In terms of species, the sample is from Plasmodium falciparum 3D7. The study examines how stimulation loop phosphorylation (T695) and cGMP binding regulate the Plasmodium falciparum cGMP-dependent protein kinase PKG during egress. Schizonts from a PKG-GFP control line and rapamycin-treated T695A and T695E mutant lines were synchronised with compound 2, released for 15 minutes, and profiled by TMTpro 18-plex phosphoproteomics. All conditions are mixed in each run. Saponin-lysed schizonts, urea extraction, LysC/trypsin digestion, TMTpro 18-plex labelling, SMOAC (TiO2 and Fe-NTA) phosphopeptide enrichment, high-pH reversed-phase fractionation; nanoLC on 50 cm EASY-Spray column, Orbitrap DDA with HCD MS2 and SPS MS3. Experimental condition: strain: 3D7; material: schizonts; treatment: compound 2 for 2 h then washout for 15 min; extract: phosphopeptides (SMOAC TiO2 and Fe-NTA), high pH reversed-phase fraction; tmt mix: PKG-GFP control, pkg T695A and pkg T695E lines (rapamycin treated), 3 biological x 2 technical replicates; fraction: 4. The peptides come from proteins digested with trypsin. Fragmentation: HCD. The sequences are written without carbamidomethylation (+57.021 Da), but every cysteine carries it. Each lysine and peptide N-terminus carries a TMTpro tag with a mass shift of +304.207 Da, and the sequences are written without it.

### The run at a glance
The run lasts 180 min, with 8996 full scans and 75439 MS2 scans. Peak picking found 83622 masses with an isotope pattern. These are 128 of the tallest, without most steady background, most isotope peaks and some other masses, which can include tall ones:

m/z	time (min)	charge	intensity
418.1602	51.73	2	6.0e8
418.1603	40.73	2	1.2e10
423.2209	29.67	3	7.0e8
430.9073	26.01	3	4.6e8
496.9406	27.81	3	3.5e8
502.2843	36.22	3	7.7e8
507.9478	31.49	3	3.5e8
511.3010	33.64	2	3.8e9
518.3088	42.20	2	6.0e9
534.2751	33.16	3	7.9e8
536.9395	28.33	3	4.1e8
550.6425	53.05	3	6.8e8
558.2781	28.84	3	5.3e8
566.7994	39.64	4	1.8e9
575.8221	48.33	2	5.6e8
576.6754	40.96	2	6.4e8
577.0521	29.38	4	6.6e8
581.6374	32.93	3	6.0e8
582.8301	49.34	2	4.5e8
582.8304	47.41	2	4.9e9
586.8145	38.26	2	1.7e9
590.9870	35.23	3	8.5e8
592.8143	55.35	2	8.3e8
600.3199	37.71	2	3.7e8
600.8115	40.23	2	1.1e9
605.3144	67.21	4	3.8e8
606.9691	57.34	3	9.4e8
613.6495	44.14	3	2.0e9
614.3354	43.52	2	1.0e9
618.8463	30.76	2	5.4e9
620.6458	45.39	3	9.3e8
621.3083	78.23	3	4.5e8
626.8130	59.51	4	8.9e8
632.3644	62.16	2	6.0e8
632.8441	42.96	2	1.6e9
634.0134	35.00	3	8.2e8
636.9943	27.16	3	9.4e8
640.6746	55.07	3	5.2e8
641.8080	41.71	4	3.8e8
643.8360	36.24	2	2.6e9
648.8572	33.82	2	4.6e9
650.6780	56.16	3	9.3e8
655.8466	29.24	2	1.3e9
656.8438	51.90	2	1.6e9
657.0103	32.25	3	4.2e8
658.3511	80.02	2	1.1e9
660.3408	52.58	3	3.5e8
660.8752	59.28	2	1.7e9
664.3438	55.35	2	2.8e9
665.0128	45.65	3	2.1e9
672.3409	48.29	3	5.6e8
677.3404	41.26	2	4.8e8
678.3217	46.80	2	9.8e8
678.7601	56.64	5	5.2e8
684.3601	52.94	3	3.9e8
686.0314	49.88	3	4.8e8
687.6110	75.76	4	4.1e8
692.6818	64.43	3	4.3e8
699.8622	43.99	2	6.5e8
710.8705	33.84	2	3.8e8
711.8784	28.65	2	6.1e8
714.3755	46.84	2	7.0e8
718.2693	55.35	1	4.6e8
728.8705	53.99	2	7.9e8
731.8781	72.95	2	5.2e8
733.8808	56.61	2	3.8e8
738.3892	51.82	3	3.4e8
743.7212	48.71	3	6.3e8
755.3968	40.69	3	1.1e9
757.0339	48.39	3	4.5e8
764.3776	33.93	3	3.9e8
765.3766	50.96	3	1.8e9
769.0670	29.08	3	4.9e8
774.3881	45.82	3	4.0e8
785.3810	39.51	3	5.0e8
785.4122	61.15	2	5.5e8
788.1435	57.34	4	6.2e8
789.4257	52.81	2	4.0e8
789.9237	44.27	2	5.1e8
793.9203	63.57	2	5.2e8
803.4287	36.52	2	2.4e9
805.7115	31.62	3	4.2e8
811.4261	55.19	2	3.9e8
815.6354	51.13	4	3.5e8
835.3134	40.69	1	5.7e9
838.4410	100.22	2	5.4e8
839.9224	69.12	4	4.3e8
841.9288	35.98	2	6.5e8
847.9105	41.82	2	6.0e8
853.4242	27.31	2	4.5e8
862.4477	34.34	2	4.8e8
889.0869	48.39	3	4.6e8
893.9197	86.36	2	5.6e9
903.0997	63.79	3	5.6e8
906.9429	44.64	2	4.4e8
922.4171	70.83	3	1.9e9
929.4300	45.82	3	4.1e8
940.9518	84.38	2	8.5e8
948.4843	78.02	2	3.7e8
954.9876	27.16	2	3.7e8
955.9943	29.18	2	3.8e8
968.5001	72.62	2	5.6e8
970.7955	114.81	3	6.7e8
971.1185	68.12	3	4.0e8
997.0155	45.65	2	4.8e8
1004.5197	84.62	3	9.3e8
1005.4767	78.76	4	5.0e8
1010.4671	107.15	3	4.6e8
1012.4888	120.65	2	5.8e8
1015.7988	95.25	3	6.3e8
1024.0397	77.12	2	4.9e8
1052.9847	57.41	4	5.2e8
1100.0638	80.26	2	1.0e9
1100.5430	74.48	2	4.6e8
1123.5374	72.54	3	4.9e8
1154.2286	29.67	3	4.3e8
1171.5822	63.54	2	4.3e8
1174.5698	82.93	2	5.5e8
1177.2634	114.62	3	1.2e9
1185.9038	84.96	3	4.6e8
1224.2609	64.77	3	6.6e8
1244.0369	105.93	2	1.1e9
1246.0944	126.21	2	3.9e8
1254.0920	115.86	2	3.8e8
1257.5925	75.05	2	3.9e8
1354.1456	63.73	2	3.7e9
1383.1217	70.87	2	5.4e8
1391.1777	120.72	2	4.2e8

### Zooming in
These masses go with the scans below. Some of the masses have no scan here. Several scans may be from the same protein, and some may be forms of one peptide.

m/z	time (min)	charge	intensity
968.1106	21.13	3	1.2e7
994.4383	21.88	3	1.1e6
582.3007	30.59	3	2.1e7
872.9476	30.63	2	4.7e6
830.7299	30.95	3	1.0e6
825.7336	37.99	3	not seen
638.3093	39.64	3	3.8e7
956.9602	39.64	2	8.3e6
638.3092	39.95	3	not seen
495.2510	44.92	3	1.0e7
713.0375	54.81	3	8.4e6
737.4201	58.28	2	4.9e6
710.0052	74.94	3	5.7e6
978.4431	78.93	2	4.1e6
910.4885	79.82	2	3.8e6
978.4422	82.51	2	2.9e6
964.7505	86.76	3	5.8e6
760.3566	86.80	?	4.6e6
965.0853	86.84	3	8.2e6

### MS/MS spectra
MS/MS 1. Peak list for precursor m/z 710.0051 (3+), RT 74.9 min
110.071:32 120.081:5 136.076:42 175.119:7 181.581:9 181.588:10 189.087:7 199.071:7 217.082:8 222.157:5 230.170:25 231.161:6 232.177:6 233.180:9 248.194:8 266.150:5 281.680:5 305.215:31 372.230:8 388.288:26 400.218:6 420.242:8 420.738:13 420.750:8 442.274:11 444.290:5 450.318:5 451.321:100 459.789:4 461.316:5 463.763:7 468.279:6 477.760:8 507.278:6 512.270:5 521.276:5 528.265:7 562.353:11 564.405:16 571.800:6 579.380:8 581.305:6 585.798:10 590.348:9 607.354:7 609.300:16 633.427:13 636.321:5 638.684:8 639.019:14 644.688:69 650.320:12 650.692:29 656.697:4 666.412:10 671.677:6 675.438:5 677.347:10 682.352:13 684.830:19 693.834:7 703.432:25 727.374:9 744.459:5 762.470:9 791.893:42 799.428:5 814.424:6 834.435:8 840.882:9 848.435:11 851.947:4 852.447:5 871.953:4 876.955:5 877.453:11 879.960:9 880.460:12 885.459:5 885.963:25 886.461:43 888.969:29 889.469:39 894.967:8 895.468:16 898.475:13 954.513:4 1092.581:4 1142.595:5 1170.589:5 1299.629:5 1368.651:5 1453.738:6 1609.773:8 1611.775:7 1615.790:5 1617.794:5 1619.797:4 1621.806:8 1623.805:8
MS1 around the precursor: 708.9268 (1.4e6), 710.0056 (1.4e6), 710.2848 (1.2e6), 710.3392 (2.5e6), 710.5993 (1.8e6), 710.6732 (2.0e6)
Peptide call: RYFS(+79.97)NSEES(+79.97)IK
How sure: fair
Interpreted peaks:
m/z 120.08: imm. F
m/z 136.08: imm. Y
m/z 231.16: b1^2+
m/z 305.22: tag ion
m/z 420.74: b4-H3PO4^2+
m/z 451.32: y1
m/z 461.32: b1
m/z 477.76: b5-H3PO4^2+
m/z 521.28: b6-H3PO4^2+
m/z 564.41: y2
m/z 585.80: b7-H3PO4^2+
m/z 607.35: b2-NH3
m/z 633.43: y3-H3PO4
m/z 650.32: b8-H3PO4^2+
m/z 677.35: parent-H3PO4^3+
m/z 762.47: y4-H3PO4
m/z 954.51: b5-H3PO4
m/z 1092.58: y7-H3PO4
m/z 1170.59: b7-H3PO4
m/z 1299.63: b8-H3PO4

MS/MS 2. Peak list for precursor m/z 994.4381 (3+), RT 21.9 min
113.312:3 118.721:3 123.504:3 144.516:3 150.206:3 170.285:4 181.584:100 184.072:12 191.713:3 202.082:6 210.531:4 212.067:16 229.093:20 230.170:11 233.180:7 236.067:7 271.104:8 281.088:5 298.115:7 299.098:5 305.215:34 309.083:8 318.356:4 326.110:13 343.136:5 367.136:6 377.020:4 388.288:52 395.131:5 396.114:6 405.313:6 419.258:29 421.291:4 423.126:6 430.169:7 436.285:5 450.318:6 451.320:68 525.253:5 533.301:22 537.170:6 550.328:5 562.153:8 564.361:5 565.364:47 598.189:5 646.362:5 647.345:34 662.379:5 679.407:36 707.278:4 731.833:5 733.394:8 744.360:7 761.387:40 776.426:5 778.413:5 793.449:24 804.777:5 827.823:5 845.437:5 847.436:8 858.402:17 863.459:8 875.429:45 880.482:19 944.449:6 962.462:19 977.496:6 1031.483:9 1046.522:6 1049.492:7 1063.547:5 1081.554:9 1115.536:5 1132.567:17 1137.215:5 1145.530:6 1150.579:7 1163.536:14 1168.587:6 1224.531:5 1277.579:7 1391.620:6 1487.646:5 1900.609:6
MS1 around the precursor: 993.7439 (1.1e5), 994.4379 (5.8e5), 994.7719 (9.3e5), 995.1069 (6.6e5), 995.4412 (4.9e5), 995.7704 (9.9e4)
Peptide call: NNNNNSSNNNNNNS(+79.97)SNSNNNK
How sure: fair
Close rivals: NNNNNSSNNNNNNSS(+79.97)NSNNNK (speculative)
Too few site-determining ions to place the modification firmly.
Interpreted peaks (top candidate):
m/z 184.07: int NS-H2O
m/z 202.08: int NS
m/z 229.09: int NN
m/z 305.22: tag ion
m/z 343.14: int NNN
m/z 419.26: b1
m/z 430.17: int NNNS
m/z 451.32: y1
m/z 533.30: b2
m/z 565.36: y2
m/z 647.35: b3
m/z 662.38: y3-NH3
m/z 679.41: y3
m/z 733.39: a4
m/z 744.36: b4-NH3
m/z 761.39: b4
m/z 776.43: y4-NH3
m/z 793.45: y4
m/z 847.44: a5
m/z 858.40: b5-NH3
m/z 863.46: y5-NH3
m/z 875.43: b5
m/z 880.48: y5
m/z 944.45: b6-H2O
m/z 962.46: b6
m/z 977.50: y6-NH3
m/z 1031.48: b7-H2O
m/z 1049.49: b7
m/z 1063.55: y7-H2O
m/z 1081.55: y7
m/z 1145.53: b8-H2O
m/z 1150.58: y8-H3PO4
m/z 1163.54: b8
m/z 1277.58: b9
m/z 1391.62: b10
m/z 1487.65: b11-H2O

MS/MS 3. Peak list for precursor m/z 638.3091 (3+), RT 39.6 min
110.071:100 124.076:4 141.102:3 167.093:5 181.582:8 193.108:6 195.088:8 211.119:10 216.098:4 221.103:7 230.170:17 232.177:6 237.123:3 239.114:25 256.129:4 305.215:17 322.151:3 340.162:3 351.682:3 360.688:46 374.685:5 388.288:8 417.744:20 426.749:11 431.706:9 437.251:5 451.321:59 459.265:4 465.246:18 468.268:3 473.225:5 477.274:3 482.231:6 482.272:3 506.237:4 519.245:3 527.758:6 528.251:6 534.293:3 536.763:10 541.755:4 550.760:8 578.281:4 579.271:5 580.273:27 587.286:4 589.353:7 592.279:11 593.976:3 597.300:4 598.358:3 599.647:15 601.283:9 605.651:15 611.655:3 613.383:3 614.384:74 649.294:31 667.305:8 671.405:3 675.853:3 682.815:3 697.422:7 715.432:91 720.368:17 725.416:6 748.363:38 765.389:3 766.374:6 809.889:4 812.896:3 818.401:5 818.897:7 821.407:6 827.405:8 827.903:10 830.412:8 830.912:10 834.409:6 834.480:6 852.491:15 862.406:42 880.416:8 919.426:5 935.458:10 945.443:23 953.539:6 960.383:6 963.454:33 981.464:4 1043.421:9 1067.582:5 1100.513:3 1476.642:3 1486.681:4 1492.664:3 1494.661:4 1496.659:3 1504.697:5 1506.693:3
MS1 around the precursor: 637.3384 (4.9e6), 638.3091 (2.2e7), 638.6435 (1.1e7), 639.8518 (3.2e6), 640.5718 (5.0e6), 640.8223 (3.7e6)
Peptide call: CDS(+79.97)VNTHTYK
How sure: firm
Interpreted peaks:
m/z 110.07: imm. H
m/z 211.12: int TH-CO
m/z 216.10: int NT
m/z 221.10: int TH-H2O
m/z 239.11: int TH
m/z 305.22: tag ion
m/z 322.15: int THT-H2O
m/z 340.16: int THT
m/z 417.74: y4-H2O^2+
m/z 426.75: y4^2+
m/z 437.25: a1
m/z 451.32: y1
m/z 465.25: b1
m/z 468.27: y5-H2O^2+
m/z 477.27: y5^2+
m/z 534.29: y6^2+
m/z 550.76: b7-H3PO4^2+
m/z 580.27: b2
m/z 601.28: b8-H3PO4^2+
m/z 605.65: parent-H3PO4^3+
m/z 614.38: y2
m/z 649.29: b3-H3PO4
m/z 675.85: y9-H3PO4^2+
m/z 682.82: b9-H3PO4^2+
m/z 697.42: y3-H2O
m/z 715.43: y3
m/z 748.36: b4-H3PO4
m/z 834.48: y4-H2O
m/z 852.49: y4
m/z 862.41: b5-H3PO4
m/z 953.54: y5
m/z 960.38: b5
m/z 963.45: b6-H3PO4
m/z 1043.42: b6-H2O
m/z 1067.58: y6
m/z 1100.51: b7-H3PO4

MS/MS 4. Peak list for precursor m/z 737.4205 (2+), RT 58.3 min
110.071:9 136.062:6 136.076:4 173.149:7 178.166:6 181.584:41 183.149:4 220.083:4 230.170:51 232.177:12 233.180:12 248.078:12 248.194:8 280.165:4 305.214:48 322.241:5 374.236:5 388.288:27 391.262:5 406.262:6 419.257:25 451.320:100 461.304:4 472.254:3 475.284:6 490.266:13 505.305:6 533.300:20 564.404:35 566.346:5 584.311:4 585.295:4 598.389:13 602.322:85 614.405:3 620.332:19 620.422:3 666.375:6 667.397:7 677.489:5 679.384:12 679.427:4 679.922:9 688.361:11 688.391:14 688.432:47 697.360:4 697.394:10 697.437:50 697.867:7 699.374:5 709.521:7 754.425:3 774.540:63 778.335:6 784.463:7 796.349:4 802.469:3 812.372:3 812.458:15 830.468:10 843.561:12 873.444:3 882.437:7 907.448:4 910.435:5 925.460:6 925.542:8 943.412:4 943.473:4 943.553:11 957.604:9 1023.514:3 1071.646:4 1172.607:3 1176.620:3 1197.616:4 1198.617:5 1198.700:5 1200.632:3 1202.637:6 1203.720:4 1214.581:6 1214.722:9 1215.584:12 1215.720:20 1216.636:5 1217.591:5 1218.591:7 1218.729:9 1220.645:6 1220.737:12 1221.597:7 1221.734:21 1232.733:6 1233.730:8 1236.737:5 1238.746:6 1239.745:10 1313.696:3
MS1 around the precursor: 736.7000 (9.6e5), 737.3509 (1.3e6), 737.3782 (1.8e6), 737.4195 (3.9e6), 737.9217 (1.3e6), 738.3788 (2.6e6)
Peptide call: NNS(+79.97)PIIK
How sure: firm
Interpreted peaks:
m/z 305.21: tag ion
m/z 391.26: a1
m/z 419.26: b1
m/z 451.32: y1
m/z 505.31: a2
m/z 533.30: b2
m/z 564.40: y2
m/z 602.32: b3-H3PO4
m/z 677.49: y3
m/z 688.43: parent-H3PO4^2+
m/z 699.37: b4-H3PO4
m/z 774.54: y4
m/z 812.46: b5-H3PO4
m/z 843.56: y5-H3PO4
m/z 882.44: a5
m/z 910.44: b5
m/z 925.54: b6-H3PO4
m/z 957.60: y6-H3PO4
m/z 1023.51: b6

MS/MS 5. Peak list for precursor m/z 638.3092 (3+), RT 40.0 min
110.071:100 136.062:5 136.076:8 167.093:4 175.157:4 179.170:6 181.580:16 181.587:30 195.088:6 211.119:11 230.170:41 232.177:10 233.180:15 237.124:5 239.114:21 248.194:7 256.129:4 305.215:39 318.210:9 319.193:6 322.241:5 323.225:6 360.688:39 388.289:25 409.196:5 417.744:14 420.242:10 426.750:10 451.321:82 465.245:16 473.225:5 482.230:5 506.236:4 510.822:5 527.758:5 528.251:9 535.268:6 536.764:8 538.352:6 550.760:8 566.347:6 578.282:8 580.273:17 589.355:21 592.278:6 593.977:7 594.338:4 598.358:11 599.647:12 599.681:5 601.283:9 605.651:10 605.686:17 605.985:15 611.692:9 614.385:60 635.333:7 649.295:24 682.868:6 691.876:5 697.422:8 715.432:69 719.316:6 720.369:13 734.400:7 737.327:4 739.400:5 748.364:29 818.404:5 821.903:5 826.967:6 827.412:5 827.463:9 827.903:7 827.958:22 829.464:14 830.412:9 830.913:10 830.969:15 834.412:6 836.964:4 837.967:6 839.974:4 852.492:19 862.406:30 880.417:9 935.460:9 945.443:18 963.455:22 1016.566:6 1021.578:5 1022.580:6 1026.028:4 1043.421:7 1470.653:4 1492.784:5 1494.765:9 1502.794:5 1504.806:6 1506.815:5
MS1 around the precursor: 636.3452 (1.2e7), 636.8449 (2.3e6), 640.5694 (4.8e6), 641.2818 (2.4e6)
The same precursor as scan 3 and at about the same time. Recurring here: that scan's b1, b2, y1, y2, y3, y4 and y4^2+.
Peptide call: CDS(+79.97)VNTHTYK
How sure: firm
Interpreted peaks:
m/z 110.07: imm. H
m/z 136.08: imm. Y
m/z 211.12: int TH-CO
m/z 239.11: int TH
m/z 305.22: tag ion
m/z 417.74: y4-H2O^2+
m/z 426.75: y4^2+
m/z 451.32: y1
m/z 465.25: b1
m/z 550.76: b7-H3PO4^2+
m/z 580.27: b2
m/z 601.28: b8-H3PO4^2+
m/z 605.65: parent-H3PO4^3+
m/z 605.99: parent-H3PO4^3+ M+1
m/z 614.39: y2
m/z 649.30: b3-H3PO4
m/z 697.42: y3-H2O
m/z 715.43: y3
m/z 748.36: b4-H3PO4
m/z 852.49: y4
m/z 862.41: b5-H3PO4
m/z 963.46: b6-H3PO4
m/z 1043.42: b6-H2O

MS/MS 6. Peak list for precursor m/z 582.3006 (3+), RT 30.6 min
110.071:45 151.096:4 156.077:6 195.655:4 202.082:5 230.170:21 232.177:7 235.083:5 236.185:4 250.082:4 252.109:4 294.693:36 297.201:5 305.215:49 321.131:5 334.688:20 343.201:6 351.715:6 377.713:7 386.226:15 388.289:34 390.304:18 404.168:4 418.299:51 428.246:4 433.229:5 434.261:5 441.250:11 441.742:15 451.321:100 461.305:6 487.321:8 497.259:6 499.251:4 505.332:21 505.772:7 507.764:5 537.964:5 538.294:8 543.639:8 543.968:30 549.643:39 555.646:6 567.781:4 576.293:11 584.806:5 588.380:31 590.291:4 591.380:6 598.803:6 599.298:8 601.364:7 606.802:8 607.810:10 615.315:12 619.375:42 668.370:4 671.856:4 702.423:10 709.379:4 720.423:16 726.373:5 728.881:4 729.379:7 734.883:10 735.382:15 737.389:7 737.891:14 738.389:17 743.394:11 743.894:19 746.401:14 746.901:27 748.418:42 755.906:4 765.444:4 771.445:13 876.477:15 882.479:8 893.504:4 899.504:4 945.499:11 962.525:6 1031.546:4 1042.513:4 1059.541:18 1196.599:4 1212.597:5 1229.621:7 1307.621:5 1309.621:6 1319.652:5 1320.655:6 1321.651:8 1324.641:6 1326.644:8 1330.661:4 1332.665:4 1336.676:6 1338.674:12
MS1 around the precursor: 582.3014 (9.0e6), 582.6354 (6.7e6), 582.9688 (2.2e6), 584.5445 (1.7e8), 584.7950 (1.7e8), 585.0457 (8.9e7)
Peptide call: ISNEQS(+79.97)NHK
How sure: firm
Interpreted peaks:
m/z 110.07: imm. H
m/z 202.08: int SN
m/z 252.11: int NH
m/z 294.69: y2^2+
m/z 305.22: tag ion
m/z 343.20: y3-NH3^2+
m/z 351.72: y3^2+
m/z 386.23: y4-H3PO4^2+
m/z 390.30: a1
m/z 418.30: b1
m/z 451.32: y1
m/z 487.32: b2-H2O
m/z 505.33: b2
m/z 549.64: parent-H3PO4^3+
m/z 576.29: parent-H2O^3+
m/z 588.38: y2
m/z 591.38: a3
m/z 598.80: b8-H3PO4^2+
m/z 601.36: b3-H2O
m/z 615.32: y8-H3PO4^2+
m/z 619.38: b3
m/z 702.42: y3
m/z 720.42: a4
m/z 748.42: b4
m/z 771.45: y4-H3PO4
m/z 876.48: b5
m/z 899.50: y5-H3PO4
m/z 945.50: b6-H3PO4
m/z 1059.54: b7-H3PO4
m/z 1196.60: b8-H3PO4
m/z 1229.62: y8-H3PO4

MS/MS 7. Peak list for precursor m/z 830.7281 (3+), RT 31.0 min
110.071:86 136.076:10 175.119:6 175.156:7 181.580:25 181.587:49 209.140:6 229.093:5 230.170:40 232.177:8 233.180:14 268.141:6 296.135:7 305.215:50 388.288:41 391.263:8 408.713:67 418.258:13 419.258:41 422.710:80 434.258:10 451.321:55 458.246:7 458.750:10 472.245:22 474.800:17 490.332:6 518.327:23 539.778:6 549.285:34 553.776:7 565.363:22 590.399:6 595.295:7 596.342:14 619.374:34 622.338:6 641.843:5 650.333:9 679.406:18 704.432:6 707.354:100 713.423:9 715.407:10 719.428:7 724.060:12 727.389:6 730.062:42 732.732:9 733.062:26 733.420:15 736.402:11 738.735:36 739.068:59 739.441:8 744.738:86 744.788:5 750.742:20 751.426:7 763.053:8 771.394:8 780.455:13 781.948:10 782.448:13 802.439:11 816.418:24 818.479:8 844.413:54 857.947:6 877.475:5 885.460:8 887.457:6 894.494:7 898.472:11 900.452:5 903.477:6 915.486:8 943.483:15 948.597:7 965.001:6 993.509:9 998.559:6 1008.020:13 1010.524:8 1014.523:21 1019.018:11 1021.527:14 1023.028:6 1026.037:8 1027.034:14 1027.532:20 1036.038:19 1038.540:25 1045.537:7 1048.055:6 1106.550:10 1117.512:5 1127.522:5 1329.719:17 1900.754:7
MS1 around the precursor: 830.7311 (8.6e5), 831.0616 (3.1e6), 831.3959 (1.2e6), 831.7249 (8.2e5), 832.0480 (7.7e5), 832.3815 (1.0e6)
Peptide call: EDTGHVYM(+15.99)NNDNTNNK
How sure: firm
Interpreted peaks:
m/z 110.07: imm. H
m/z 136.08: imm. Y
m/z 296.14: int TGH
m/z 305.22: tag ion
m/z 422.71: b5^2+
m/z 434.26: b1
m/z 451.32: y1
m/z 472.25: b6^2+
m/z 549.29: b2
m/z 553.78: b7^2+
m/z 565.36: y2
m/z 622.34: a3
m/z 650.33: b3
m/z 679.41: y3
m/z 707.35: b4
m/z 780.46: y4
m/z 816.42: a5
m/z 844.41: b5
m/z 877.48: y5-NH3
m/z 894.49: y5
m/z 915.49: a6
m/z 943.48: b6
m/z 1106.55: b7

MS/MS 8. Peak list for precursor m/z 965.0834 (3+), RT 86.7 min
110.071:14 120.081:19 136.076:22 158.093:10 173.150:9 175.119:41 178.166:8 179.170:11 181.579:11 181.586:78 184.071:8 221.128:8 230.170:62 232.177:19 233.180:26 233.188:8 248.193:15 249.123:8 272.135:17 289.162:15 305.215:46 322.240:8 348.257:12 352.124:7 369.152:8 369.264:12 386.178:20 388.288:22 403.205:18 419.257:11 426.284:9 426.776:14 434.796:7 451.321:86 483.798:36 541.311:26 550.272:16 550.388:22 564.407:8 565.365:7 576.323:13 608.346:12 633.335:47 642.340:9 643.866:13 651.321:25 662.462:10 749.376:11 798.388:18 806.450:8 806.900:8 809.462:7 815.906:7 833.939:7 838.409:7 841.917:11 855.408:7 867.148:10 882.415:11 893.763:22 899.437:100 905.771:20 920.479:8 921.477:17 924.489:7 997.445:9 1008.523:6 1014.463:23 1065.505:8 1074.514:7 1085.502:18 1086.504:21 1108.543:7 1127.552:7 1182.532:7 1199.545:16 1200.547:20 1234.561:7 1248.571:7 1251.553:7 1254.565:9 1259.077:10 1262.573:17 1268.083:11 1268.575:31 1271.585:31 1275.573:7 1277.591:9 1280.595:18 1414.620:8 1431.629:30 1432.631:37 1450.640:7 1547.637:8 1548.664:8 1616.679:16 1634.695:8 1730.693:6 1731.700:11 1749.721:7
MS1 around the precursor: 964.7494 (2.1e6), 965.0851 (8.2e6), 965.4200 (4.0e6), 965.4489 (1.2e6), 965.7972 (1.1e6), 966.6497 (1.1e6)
Peptide call: KNDDS(+79.97)DYS(+79.97)NADTFTFNNR at M+1
How sure: firm
Interpreted peaks:
m/z 120.08: imm. F
m/z 136.08: imm. Y
m/z 158.09: y1-NH3
m/z 175.12: y1
m/z 272.14: y2-NH3
m/z 289.16: y2
m/z 305.22: tag ion
m/z 369.26: b1^2+
m/z 386.18: y3-NH3
m/z 403.21: y3
m/z 426.28: b2^2+
m/z 483.80: b3^2+
m/z 541.31: b4^2+
m/z 550.27: y4
m/z 633.34: b6-H3PO4^2+
m/z 651.32: y5
m/z 798.39: y6
m/z 882.42: y7-NH3
m/z 899.44: y7
m/z 997.45: y8-NH3
m/z 1014.46: y8
m/z 1085.50: y9
m/z 1086.50: y9 M+1
m/z 1199.55: y10
m/z 1200.55: y10 M+1
m/z 1268.58: y11-H3PO4
m/z 1431.63: y12-H3PO4
m/z 1432.63: y12-H3PO4 M+1

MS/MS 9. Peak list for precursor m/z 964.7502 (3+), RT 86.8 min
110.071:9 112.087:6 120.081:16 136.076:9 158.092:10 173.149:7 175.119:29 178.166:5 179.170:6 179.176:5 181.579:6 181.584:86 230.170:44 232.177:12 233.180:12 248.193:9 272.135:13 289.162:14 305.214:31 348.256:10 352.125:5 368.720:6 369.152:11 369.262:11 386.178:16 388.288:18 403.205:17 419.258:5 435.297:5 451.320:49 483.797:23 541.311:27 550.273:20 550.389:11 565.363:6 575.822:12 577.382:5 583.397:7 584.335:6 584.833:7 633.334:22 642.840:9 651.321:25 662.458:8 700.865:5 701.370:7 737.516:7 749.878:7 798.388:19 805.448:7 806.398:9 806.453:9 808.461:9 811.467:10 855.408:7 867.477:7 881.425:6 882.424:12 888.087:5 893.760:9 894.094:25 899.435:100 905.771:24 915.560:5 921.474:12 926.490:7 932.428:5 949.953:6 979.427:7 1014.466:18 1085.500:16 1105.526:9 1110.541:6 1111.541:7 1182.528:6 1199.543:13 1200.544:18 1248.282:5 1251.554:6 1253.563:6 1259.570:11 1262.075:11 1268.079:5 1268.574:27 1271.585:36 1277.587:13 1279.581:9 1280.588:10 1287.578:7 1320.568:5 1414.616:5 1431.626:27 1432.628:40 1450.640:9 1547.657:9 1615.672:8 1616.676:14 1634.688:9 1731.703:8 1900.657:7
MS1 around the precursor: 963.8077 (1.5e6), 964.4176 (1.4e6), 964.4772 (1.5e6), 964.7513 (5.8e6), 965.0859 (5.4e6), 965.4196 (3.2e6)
Peptide call: KNDDS(+79.97)DYS(+79.97)NADTFTFNNR
How sure: firm
Interpreted peaks:
m/z 112.09: imm. R-NH3
m/z 120.08: imm. F
m/z 136.08: imm. Y
m/z 158.09: y1-NH3
m/z 175.12: y1
m/z 272.14: y2-NH3
m/z 289.16: y2
m/z 305.21: tag ion
m/z 369.26: b1^2+
m/z 386.18: y3-NH3
m/z 403.21: y3
m/z 483.80: b3^2+
m/z 541.31: b4^2+
m/z 550.27: y4
m/z 575.82: b5-H3PO4^2+
m/z 633.33: b6-H3PO4^2+
m/z 651.32: y5
m/z 737.52: b1
m/z 798.39: y6
m/z 881.43: y7-H2O
m/z 899.44: y7
m/z 1014.47: y8
m/z 1085.50: y9
m/z 1199.54: y10
m/z 1200.54: y10 M+1
m/z 1253.56: b16-H3PO4^2+
m/z 1268.57: y11-H3PO4
m/z 1431.63: y12-H3PO4
m/z 1432.63: y12-H3PO4 M+1

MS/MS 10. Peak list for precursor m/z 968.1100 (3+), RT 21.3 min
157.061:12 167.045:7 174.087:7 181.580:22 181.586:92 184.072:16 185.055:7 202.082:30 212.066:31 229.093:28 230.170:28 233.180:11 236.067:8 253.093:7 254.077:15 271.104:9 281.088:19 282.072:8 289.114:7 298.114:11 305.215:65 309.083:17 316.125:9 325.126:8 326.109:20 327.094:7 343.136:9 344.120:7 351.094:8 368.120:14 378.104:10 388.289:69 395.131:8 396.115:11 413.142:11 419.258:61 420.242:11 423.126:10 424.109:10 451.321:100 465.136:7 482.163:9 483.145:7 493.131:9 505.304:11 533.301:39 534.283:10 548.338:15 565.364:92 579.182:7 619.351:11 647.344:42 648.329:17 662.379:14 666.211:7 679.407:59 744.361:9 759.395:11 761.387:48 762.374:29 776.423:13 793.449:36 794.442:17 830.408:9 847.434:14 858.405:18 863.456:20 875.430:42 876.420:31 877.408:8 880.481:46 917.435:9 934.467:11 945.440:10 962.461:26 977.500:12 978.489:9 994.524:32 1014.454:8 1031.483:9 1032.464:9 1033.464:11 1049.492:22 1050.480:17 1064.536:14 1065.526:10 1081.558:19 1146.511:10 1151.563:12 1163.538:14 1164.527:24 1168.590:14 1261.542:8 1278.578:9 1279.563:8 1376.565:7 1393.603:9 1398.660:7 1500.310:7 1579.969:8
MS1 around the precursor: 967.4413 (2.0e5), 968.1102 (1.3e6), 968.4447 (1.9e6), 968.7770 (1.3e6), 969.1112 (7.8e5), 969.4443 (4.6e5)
Peptide call: NNNNNSSN(+0.98)NNNNNSSNSNNNK
How sure: tentative
Close rivals: NNNNNSSNN(+0.98)NNNNSSNSNNNK (speculative); NNNNNSSNNNN(+0.98)NNSSNSNNNK (speculative); NNNNNSSNNN(+0.98)NNNSSNSNNNK (speculative)
Too few site-determining ions to place the modification firmly.
Interpreted peaks (top candidate):
m/z 174.09: int NS-CO
m/z 184.07: int NS-H2O
m/z 202.08: int NS
m/z 229.09: int NN
m/z 271.10: int NSS-H2O
m/z 289.11: int NSS
m/z 298.11: int NNS-H2O
m/z 305.22: tag ion
m/z 316.13: int NNS
m/z 343.14: int NNN
m/z 344.12: int N(+0.98)NN
m/z 419.26: b1
m/z 451.32: y1
m/z 505.30: a2
m/z 533.30: b2
m/z 548.34: y2-NH3
m/z 565.36: y2
m/z 619.35: a3
m/z 647.34: b3
m/z 662.38: y3-NH3
m/z 679.41: y3
m/z 744.36: b4-NH3
m/z 761.39: b4
m/z 776.42: y4-NH3
m/z 793.45: y4
m/z 847.43: a5
m/z 858.41: b5-NH3
m/z 863.46: y5-NH3
m/z 875.43: b5
m/z 880.48: y5
m/z 934.47: a6
m/z 945.44: b6-NH3
m/z 962.46: b6
m/z 977.50: y6-NH3
m/z 994.52: y6
m/z 1014.45: y16^2+
m/z 1031.48: b7-H2O
m/z 1032.46: b7-NH3
m/z 1033.46: b7-NH3 M+1
m/z 1049.49: b7
m/z 1064.54: y7-NH3
m/z 1081.56: y7
m/z 1146.51: b8-H2O
m/z 1151.56: y8-NH3
m/z 1164.53: b8
m/z 1168.59: y8
m/z 1261.54: b9-NH3

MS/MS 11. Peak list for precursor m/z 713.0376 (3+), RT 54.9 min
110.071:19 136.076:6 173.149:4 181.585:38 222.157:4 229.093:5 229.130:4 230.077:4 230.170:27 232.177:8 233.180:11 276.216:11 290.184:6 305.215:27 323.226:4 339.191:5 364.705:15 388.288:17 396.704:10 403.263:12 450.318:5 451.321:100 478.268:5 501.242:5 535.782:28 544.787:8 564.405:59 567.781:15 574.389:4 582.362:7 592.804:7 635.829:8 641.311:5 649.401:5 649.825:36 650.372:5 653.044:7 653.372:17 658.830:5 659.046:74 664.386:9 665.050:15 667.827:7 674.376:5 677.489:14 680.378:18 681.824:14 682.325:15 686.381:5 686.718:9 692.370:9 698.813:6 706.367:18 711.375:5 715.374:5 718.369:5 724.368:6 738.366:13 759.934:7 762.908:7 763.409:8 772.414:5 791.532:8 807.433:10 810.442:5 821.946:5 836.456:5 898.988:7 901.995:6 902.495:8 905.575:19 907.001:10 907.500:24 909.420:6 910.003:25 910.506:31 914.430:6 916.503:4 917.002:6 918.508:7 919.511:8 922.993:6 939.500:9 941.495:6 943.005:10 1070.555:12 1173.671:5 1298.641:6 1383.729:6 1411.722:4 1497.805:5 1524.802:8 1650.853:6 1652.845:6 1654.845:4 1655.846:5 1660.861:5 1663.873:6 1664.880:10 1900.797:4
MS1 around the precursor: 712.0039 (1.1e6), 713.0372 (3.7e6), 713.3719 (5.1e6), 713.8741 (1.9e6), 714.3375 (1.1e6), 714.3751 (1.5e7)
Peptide call: M(+15.99)S(+79.97)RDVQDNNLIK
How sure: firm
Interpreted peaks:
m/z 305.22: tag ion
m/z 339.19: b3-H3PO4^2+
m/z 396.70: b4-H3PO4^2+
m/z 451.32: y1
m/z 564.41: y2
m/z 567.78: b7-H3PO4^2+
m/z 677.49: y3
m/z 680.38: parent-H3PO4^3+
m/z 681.82: b9-H3PO4^2+
m/z 682.33: b9-H3PO4^2+ M+1
m/z 738.37: b10-H3PO4^2+
m/z 759.93: y10^2+
m/z 791.53: y4
m/z 905.58: y5

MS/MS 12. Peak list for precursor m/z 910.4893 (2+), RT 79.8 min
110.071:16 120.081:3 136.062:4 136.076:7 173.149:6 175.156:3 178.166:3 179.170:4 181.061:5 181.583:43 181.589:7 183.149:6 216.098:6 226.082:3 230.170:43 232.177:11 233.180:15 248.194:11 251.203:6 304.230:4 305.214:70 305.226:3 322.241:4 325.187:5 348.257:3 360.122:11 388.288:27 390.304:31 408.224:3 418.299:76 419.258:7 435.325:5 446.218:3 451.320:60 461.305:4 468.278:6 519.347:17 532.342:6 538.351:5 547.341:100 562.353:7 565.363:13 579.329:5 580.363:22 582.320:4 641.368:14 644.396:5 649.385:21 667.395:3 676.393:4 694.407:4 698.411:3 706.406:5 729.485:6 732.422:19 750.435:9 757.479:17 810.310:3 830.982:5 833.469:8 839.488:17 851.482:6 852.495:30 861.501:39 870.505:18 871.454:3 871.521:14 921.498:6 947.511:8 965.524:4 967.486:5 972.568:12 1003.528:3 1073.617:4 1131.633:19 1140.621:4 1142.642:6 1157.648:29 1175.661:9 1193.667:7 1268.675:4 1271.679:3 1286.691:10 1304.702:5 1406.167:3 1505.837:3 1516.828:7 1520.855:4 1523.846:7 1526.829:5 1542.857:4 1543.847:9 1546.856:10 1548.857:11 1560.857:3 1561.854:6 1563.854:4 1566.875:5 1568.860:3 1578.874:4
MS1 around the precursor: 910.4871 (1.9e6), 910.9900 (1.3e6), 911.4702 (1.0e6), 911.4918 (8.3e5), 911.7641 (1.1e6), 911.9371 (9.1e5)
Peptide call: LEPLNTTS(+79.97)EK
How sure: good
Close rivals: LEPLNTT(+79.97)SEK (speculative)
Too few site-determining ions to place the modification firmly.
Interpreted peaks (top candidate):
m/z 305.21: tag ion
m/z 325.19: int PLN
m/z 390.30: a1
m/z 418.30: b1
m/z 451.32: y1
m/z 519.35: a2
m/z 547.34: b2
m/z 562.35: y2-H2O
m/z 580.36: y2
m/z 644.40: b3
m/z 649.39: y3-H3PO4
m/z 729.49: a4
m/z 750.44: y4-H3PO4
m/z 757.48: b4
m/z 851.48: y5-H3PO4
m/z 861.50: parent-H3PO4^2+
m/z 871.52: b5
m/z 965.52: y6-H3PO4
m/z 972.57: b6
m/z 1073.62: b7
m/z 1142.64: b8-H3PO4
m/z 1175.66: y8-H3PO4
m/z 1271.68: b9-H3PO4
m/z 1304.70: y9-H3PO4

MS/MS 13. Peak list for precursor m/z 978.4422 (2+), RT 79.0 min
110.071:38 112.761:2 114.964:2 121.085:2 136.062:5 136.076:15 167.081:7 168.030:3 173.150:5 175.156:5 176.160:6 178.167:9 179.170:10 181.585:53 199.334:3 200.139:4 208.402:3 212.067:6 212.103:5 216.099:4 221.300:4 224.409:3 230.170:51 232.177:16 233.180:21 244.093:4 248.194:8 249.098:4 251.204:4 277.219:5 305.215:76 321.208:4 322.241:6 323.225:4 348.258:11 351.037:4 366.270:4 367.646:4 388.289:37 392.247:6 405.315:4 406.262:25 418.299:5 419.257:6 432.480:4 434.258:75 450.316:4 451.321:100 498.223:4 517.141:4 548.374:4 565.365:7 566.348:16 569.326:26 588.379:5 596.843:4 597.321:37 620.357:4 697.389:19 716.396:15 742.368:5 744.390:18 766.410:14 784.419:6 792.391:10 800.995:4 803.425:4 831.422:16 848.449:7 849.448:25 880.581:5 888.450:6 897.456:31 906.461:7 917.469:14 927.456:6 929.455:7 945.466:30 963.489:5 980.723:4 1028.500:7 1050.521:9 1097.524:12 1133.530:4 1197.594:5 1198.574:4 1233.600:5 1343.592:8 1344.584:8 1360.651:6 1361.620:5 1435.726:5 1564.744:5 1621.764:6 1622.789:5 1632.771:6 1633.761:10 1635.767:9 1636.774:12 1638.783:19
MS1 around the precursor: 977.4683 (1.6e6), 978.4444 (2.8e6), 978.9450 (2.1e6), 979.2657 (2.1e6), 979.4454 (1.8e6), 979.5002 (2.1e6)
Peptide call: EYFSNM(+15.99)S(+79.97)MDK
How sure: firm
Interpreted peaks:
m/z 136.08: imm. Y
m/z 305.22: tag ion
m/z 406.26: a1
m/z 434.26: b1
m/z 451.32: y1
m/z 566.35: y2
m/z 569.33: a2
m/z 597.32: b2
m/z 697.39: y3
m/z 716.40: a3
m/z 744.39: b3
m/z 766.41: y4-H3PO4
m/z 803.43: a4
m/z 831.42: b4
m/z 917.47: a5
m/z 927.46: b5-H2O
m/z 929.46: parent-H3PO4^2+
m/z 945.47: b5
m/z 1028.50: b6-CH4SO

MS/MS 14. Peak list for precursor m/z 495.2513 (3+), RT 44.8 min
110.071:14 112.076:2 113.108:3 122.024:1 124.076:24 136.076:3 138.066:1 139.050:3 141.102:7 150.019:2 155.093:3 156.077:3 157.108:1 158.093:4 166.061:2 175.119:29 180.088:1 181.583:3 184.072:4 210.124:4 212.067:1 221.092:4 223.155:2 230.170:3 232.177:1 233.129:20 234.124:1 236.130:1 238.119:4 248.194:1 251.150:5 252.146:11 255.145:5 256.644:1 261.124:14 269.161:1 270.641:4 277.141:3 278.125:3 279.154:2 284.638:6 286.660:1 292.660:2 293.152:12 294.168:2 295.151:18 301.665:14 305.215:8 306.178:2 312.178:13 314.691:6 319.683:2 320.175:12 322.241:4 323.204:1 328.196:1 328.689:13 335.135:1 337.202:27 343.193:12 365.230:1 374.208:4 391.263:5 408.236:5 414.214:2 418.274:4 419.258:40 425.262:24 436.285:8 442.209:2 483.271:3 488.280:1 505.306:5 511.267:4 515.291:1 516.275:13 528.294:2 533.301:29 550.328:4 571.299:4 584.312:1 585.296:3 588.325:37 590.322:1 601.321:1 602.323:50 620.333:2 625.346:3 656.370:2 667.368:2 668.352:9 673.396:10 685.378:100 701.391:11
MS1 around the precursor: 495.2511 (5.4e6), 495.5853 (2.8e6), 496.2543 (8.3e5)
Peptide call: NNS(+79.97)VPYIHR
How sure: firm
Interpreted peaks:
m/z 110.07: imm. H
m/z 136.08: imm. Y
m/z 157.11: y1-H2O
m/z 158.09: y1-NH3
m/z 175.12: y1
m/z 223.16: int IH-CO
m/z 233.13: int PY-CO
m/z 251.15: int IH
m/z 261.12: int PY
m/z 294.17: y2-H2O
m/z 295.15: y2-NH3
m/z 305.22: tag ion
m/z 312.18: y2
m/z 343.19: y5^2+
m/z 374.21: int PYI
m/z 391.26: a1
m/z 408.24: y3-NH3
m/z 414.21: int YIH
m/z 419.26: b1
m/z 425.26: y3
m/z 505.31: a2
m/z 511.27: int PYIH
m/z 515.29: b2-H2O
m/z 516.28: b2-NH3
m/z 533.30: b2
m/z 571.30: y4-NH3
m/z 588.33: y4
m/z 602.32: b3-H3PO4
m/z 668.35: y5-NH3
m/z 685.38: y5
m/z 701.39: b4-H3PO4

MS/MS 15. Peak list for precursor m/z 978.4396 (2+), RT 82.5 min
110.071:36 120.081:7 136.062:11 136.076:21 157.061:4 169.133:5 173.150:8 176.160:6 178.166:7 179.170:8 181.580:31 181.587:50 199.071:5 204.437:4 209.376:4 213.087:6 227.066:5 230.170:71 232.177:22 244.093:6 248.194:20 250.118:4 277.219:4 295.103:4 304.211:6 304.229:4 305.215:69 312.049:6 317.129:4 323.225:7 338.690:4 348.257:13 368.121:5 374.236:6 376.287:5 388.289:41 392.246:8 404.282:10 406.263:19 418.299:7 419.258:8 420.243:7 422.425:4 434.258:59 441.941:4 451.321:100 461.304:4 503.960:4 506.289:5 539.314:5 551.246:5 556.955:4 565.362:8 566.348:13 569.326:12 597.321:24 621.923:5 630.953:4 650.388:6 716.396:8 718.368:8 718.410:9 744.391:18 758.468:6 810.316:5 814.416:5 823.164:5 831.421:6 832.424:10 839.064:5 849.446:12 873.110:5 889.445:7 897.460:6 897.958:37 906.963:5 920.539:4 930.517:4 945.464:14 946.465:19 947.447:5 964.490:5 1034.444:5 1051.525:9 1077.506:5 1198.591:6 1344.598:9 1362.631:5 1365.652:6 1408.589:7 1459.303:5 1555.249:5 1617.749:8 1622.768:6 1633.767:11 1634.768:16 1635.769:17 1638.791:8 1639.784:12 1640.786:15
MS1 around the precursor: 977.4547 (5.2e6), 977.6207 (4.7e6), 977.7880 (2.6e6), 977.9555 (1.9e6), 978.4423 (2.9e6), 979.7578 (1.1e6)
Same precursor as scan 13, but 4 min later. The peaks in common include scan 13's b1, b2, b3, b4, b5, y1 and y2.
Peptide call: EYFSNM(+15.99)S(+79.97)MDK
How sure: tentative
Close rivals: EYFSNMS(+79.97)M(+15.99)DK (tentative)
Too few site-determining ions to place the modification firmly.
Interpreted peaks (top candidate):
m/z 120.08: imm. F
m/z 136.08: imm. Y
m/z 305.22: tag ion
m/z 406.26: a1
m/z 434.26: b1
m/z 451.32: y1
m/z 566.35: y2
m/z 569.33: a2
m/z 597.32: b2
m/z 716.40: a3
m/z 744.39: b3
m/z 831.42: b4
m/z 945.46: b5

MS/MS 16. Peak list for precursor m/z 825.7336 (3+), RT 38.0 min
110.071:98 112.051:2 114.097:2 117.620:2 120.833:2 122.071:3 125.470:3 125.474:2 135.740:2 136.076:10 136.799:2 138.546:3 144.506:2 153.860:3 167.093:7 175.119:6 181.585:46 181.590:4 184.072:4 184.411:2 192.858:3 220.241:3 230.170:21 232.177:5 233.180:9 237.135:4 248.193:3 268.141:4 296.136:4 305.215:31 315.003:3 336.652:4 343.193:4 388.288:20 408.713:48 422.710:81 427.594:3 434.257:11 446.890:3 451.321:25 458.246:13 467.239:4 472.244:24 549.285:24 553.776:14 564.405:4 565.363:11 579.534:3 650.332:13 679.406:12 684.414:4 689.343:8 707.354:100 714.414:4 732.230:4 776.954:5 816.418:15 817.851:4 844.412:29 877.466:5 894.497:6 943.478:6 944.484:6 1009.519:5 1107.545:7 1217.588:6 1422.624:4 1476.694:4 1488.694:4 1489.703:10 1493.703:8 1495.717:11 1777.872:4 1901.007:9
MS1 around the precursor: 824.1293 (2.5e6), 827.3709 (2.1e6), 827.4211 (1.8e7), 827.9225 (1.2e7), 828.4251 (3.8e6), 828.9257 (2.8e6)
Peptide call: EDTGHVYMNNDNTNNK at M+1
How sure: good
Interpreted peaks:
m/z 110.07: imm. H
m/z 136.08: imm. Y
m/z 237.14: int HV
m/z 296.14: int TGH
m/z 305.22: tag ion
m/z 422.71: b5^2+
m/z 434.26: b1
m/z 451.32: y1
m/z 472.24: b6^2+
m/z 549.29: b2
m/z 553.78: b7^2+
m/z 565.36: y2
m/z 650.33: b3
m/z 679.41: y3
m/z 689.34: b4-H2O
m/z 707.35: b4
m/z 816.42: a5
m/z 844.41: b5
m/z 877.47: y5-NH3
m/z 894.50: y5
m/z 943.48: b6
m/z 944.48: b6 M+1
m/z 1009.52: y6

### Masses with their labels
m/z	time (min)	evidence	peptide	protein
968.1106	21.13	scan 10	NNNNNSSN(+0.98)NNNNNSSNSNNNK (site uncertain)	HECT-type E3 ubiquitin transferase (Q8IB94)
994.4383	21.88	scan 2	NNNNNSSNNNNNNS(+79.97)SNSNNNK (site uncertain)	HECT-type E3 ubiquitin transferase (Q8IB94)
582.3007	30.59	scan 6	ISNEQS(+79.97)NHK	HECT-type E3 ubiquitin transferase (Q8IB94)
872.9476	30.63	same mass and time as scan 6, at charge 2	ISNEQS(+79.97)NHK	HECT-type E3 ubiquitin transferase (Q8IB94)
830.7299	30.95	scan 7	EDTGHVYM(+15.99)NNDNTNNK	HECT-type E3 ubiquitin transferase (Q8IB94)
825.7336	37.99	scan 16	EDTGHVYMNNDNTNNK at M+1	HECT-type E3 ubiquitin transferase (Q8IB94)
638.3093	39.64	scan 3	CDS(+79.97)VNTHTYK	HECT-type E3 ubiquitin transferase (Q8IB94)
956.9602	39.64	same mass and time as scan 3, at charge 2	CDS(+79.97)VNTHTYK	HECT-type E3 ubiquitin transferase (Q8IB94)
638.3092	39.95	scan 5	CDS(+79.97)VNTHTYK	HECT-type E3 ubiquitin transferase (Q8IB94)
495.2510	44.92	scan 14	NNS(+79.97)VPYIHR	HECT-type E3 ubiquitin transferase (Q8IB94)
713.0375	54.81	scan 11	M(+15.99)S(+79.97)RDVQDNNLIK	HECT-type E3 ubiquitin transferase (Q8IB94)
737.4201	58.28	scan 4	NNS(+79.97)PIIK	Uncharacterized protein (Q8I1T6)
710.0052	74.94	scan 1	RYFS(+79.97)NSEES(+79.97)IK (uncertain)	HECT-type E3 ubiquitin transferase (Q8IB94), if the peptide is right
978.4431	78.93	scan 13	EYFSNM(+15.99)S(+79.97)MDK	HECT-type E3 ubiquitin transferase (Q8IB94)
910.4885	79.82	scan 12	LEPLNTTS(+79.97)EK (site uncertain)	Uncharacterized protein (Q8I1T6)
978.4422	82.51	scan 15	EYFSNM(+15.99)S(+79.97)MDK (site uncertain)	HECT-type E3 ubiquitin transferase (Q8IB94)
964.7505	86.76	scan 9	KNDDS(+79.97)DYS(+79.97)NADTFTFNNR	HECT-type E3 ubiquitin transferase (Q8IB94)
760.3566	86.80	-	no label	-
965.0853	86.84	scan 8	KNDDS(+79.97)DYS(+79.97)NADTFTFNNR at M+1	HECT-type E3 ubiquitin transferase (Q8IB94)

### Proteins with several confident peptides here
- Scans 2, 3, 5, 6, 7, 8, 9, 10, 11, 13, 14, 15 and 16: 8 peptides of HECT-type E3 ubiquitin transferase (PF3D7_0826100, Q8IB94). These scans cover residues 529-544, 2054-2065, 2802-2811, 4427-4436, 4671-4688, 5875-5883, 7351-7371 and 8102-8110 of its 8591 residues. Scan 1 may belong here too.
- Scans 4 and 12: 2 peptides of Uncharacterized protein (PF3D7_0415200, Q8I1T6). These scans cover residues 188-204 of its 2212 residues.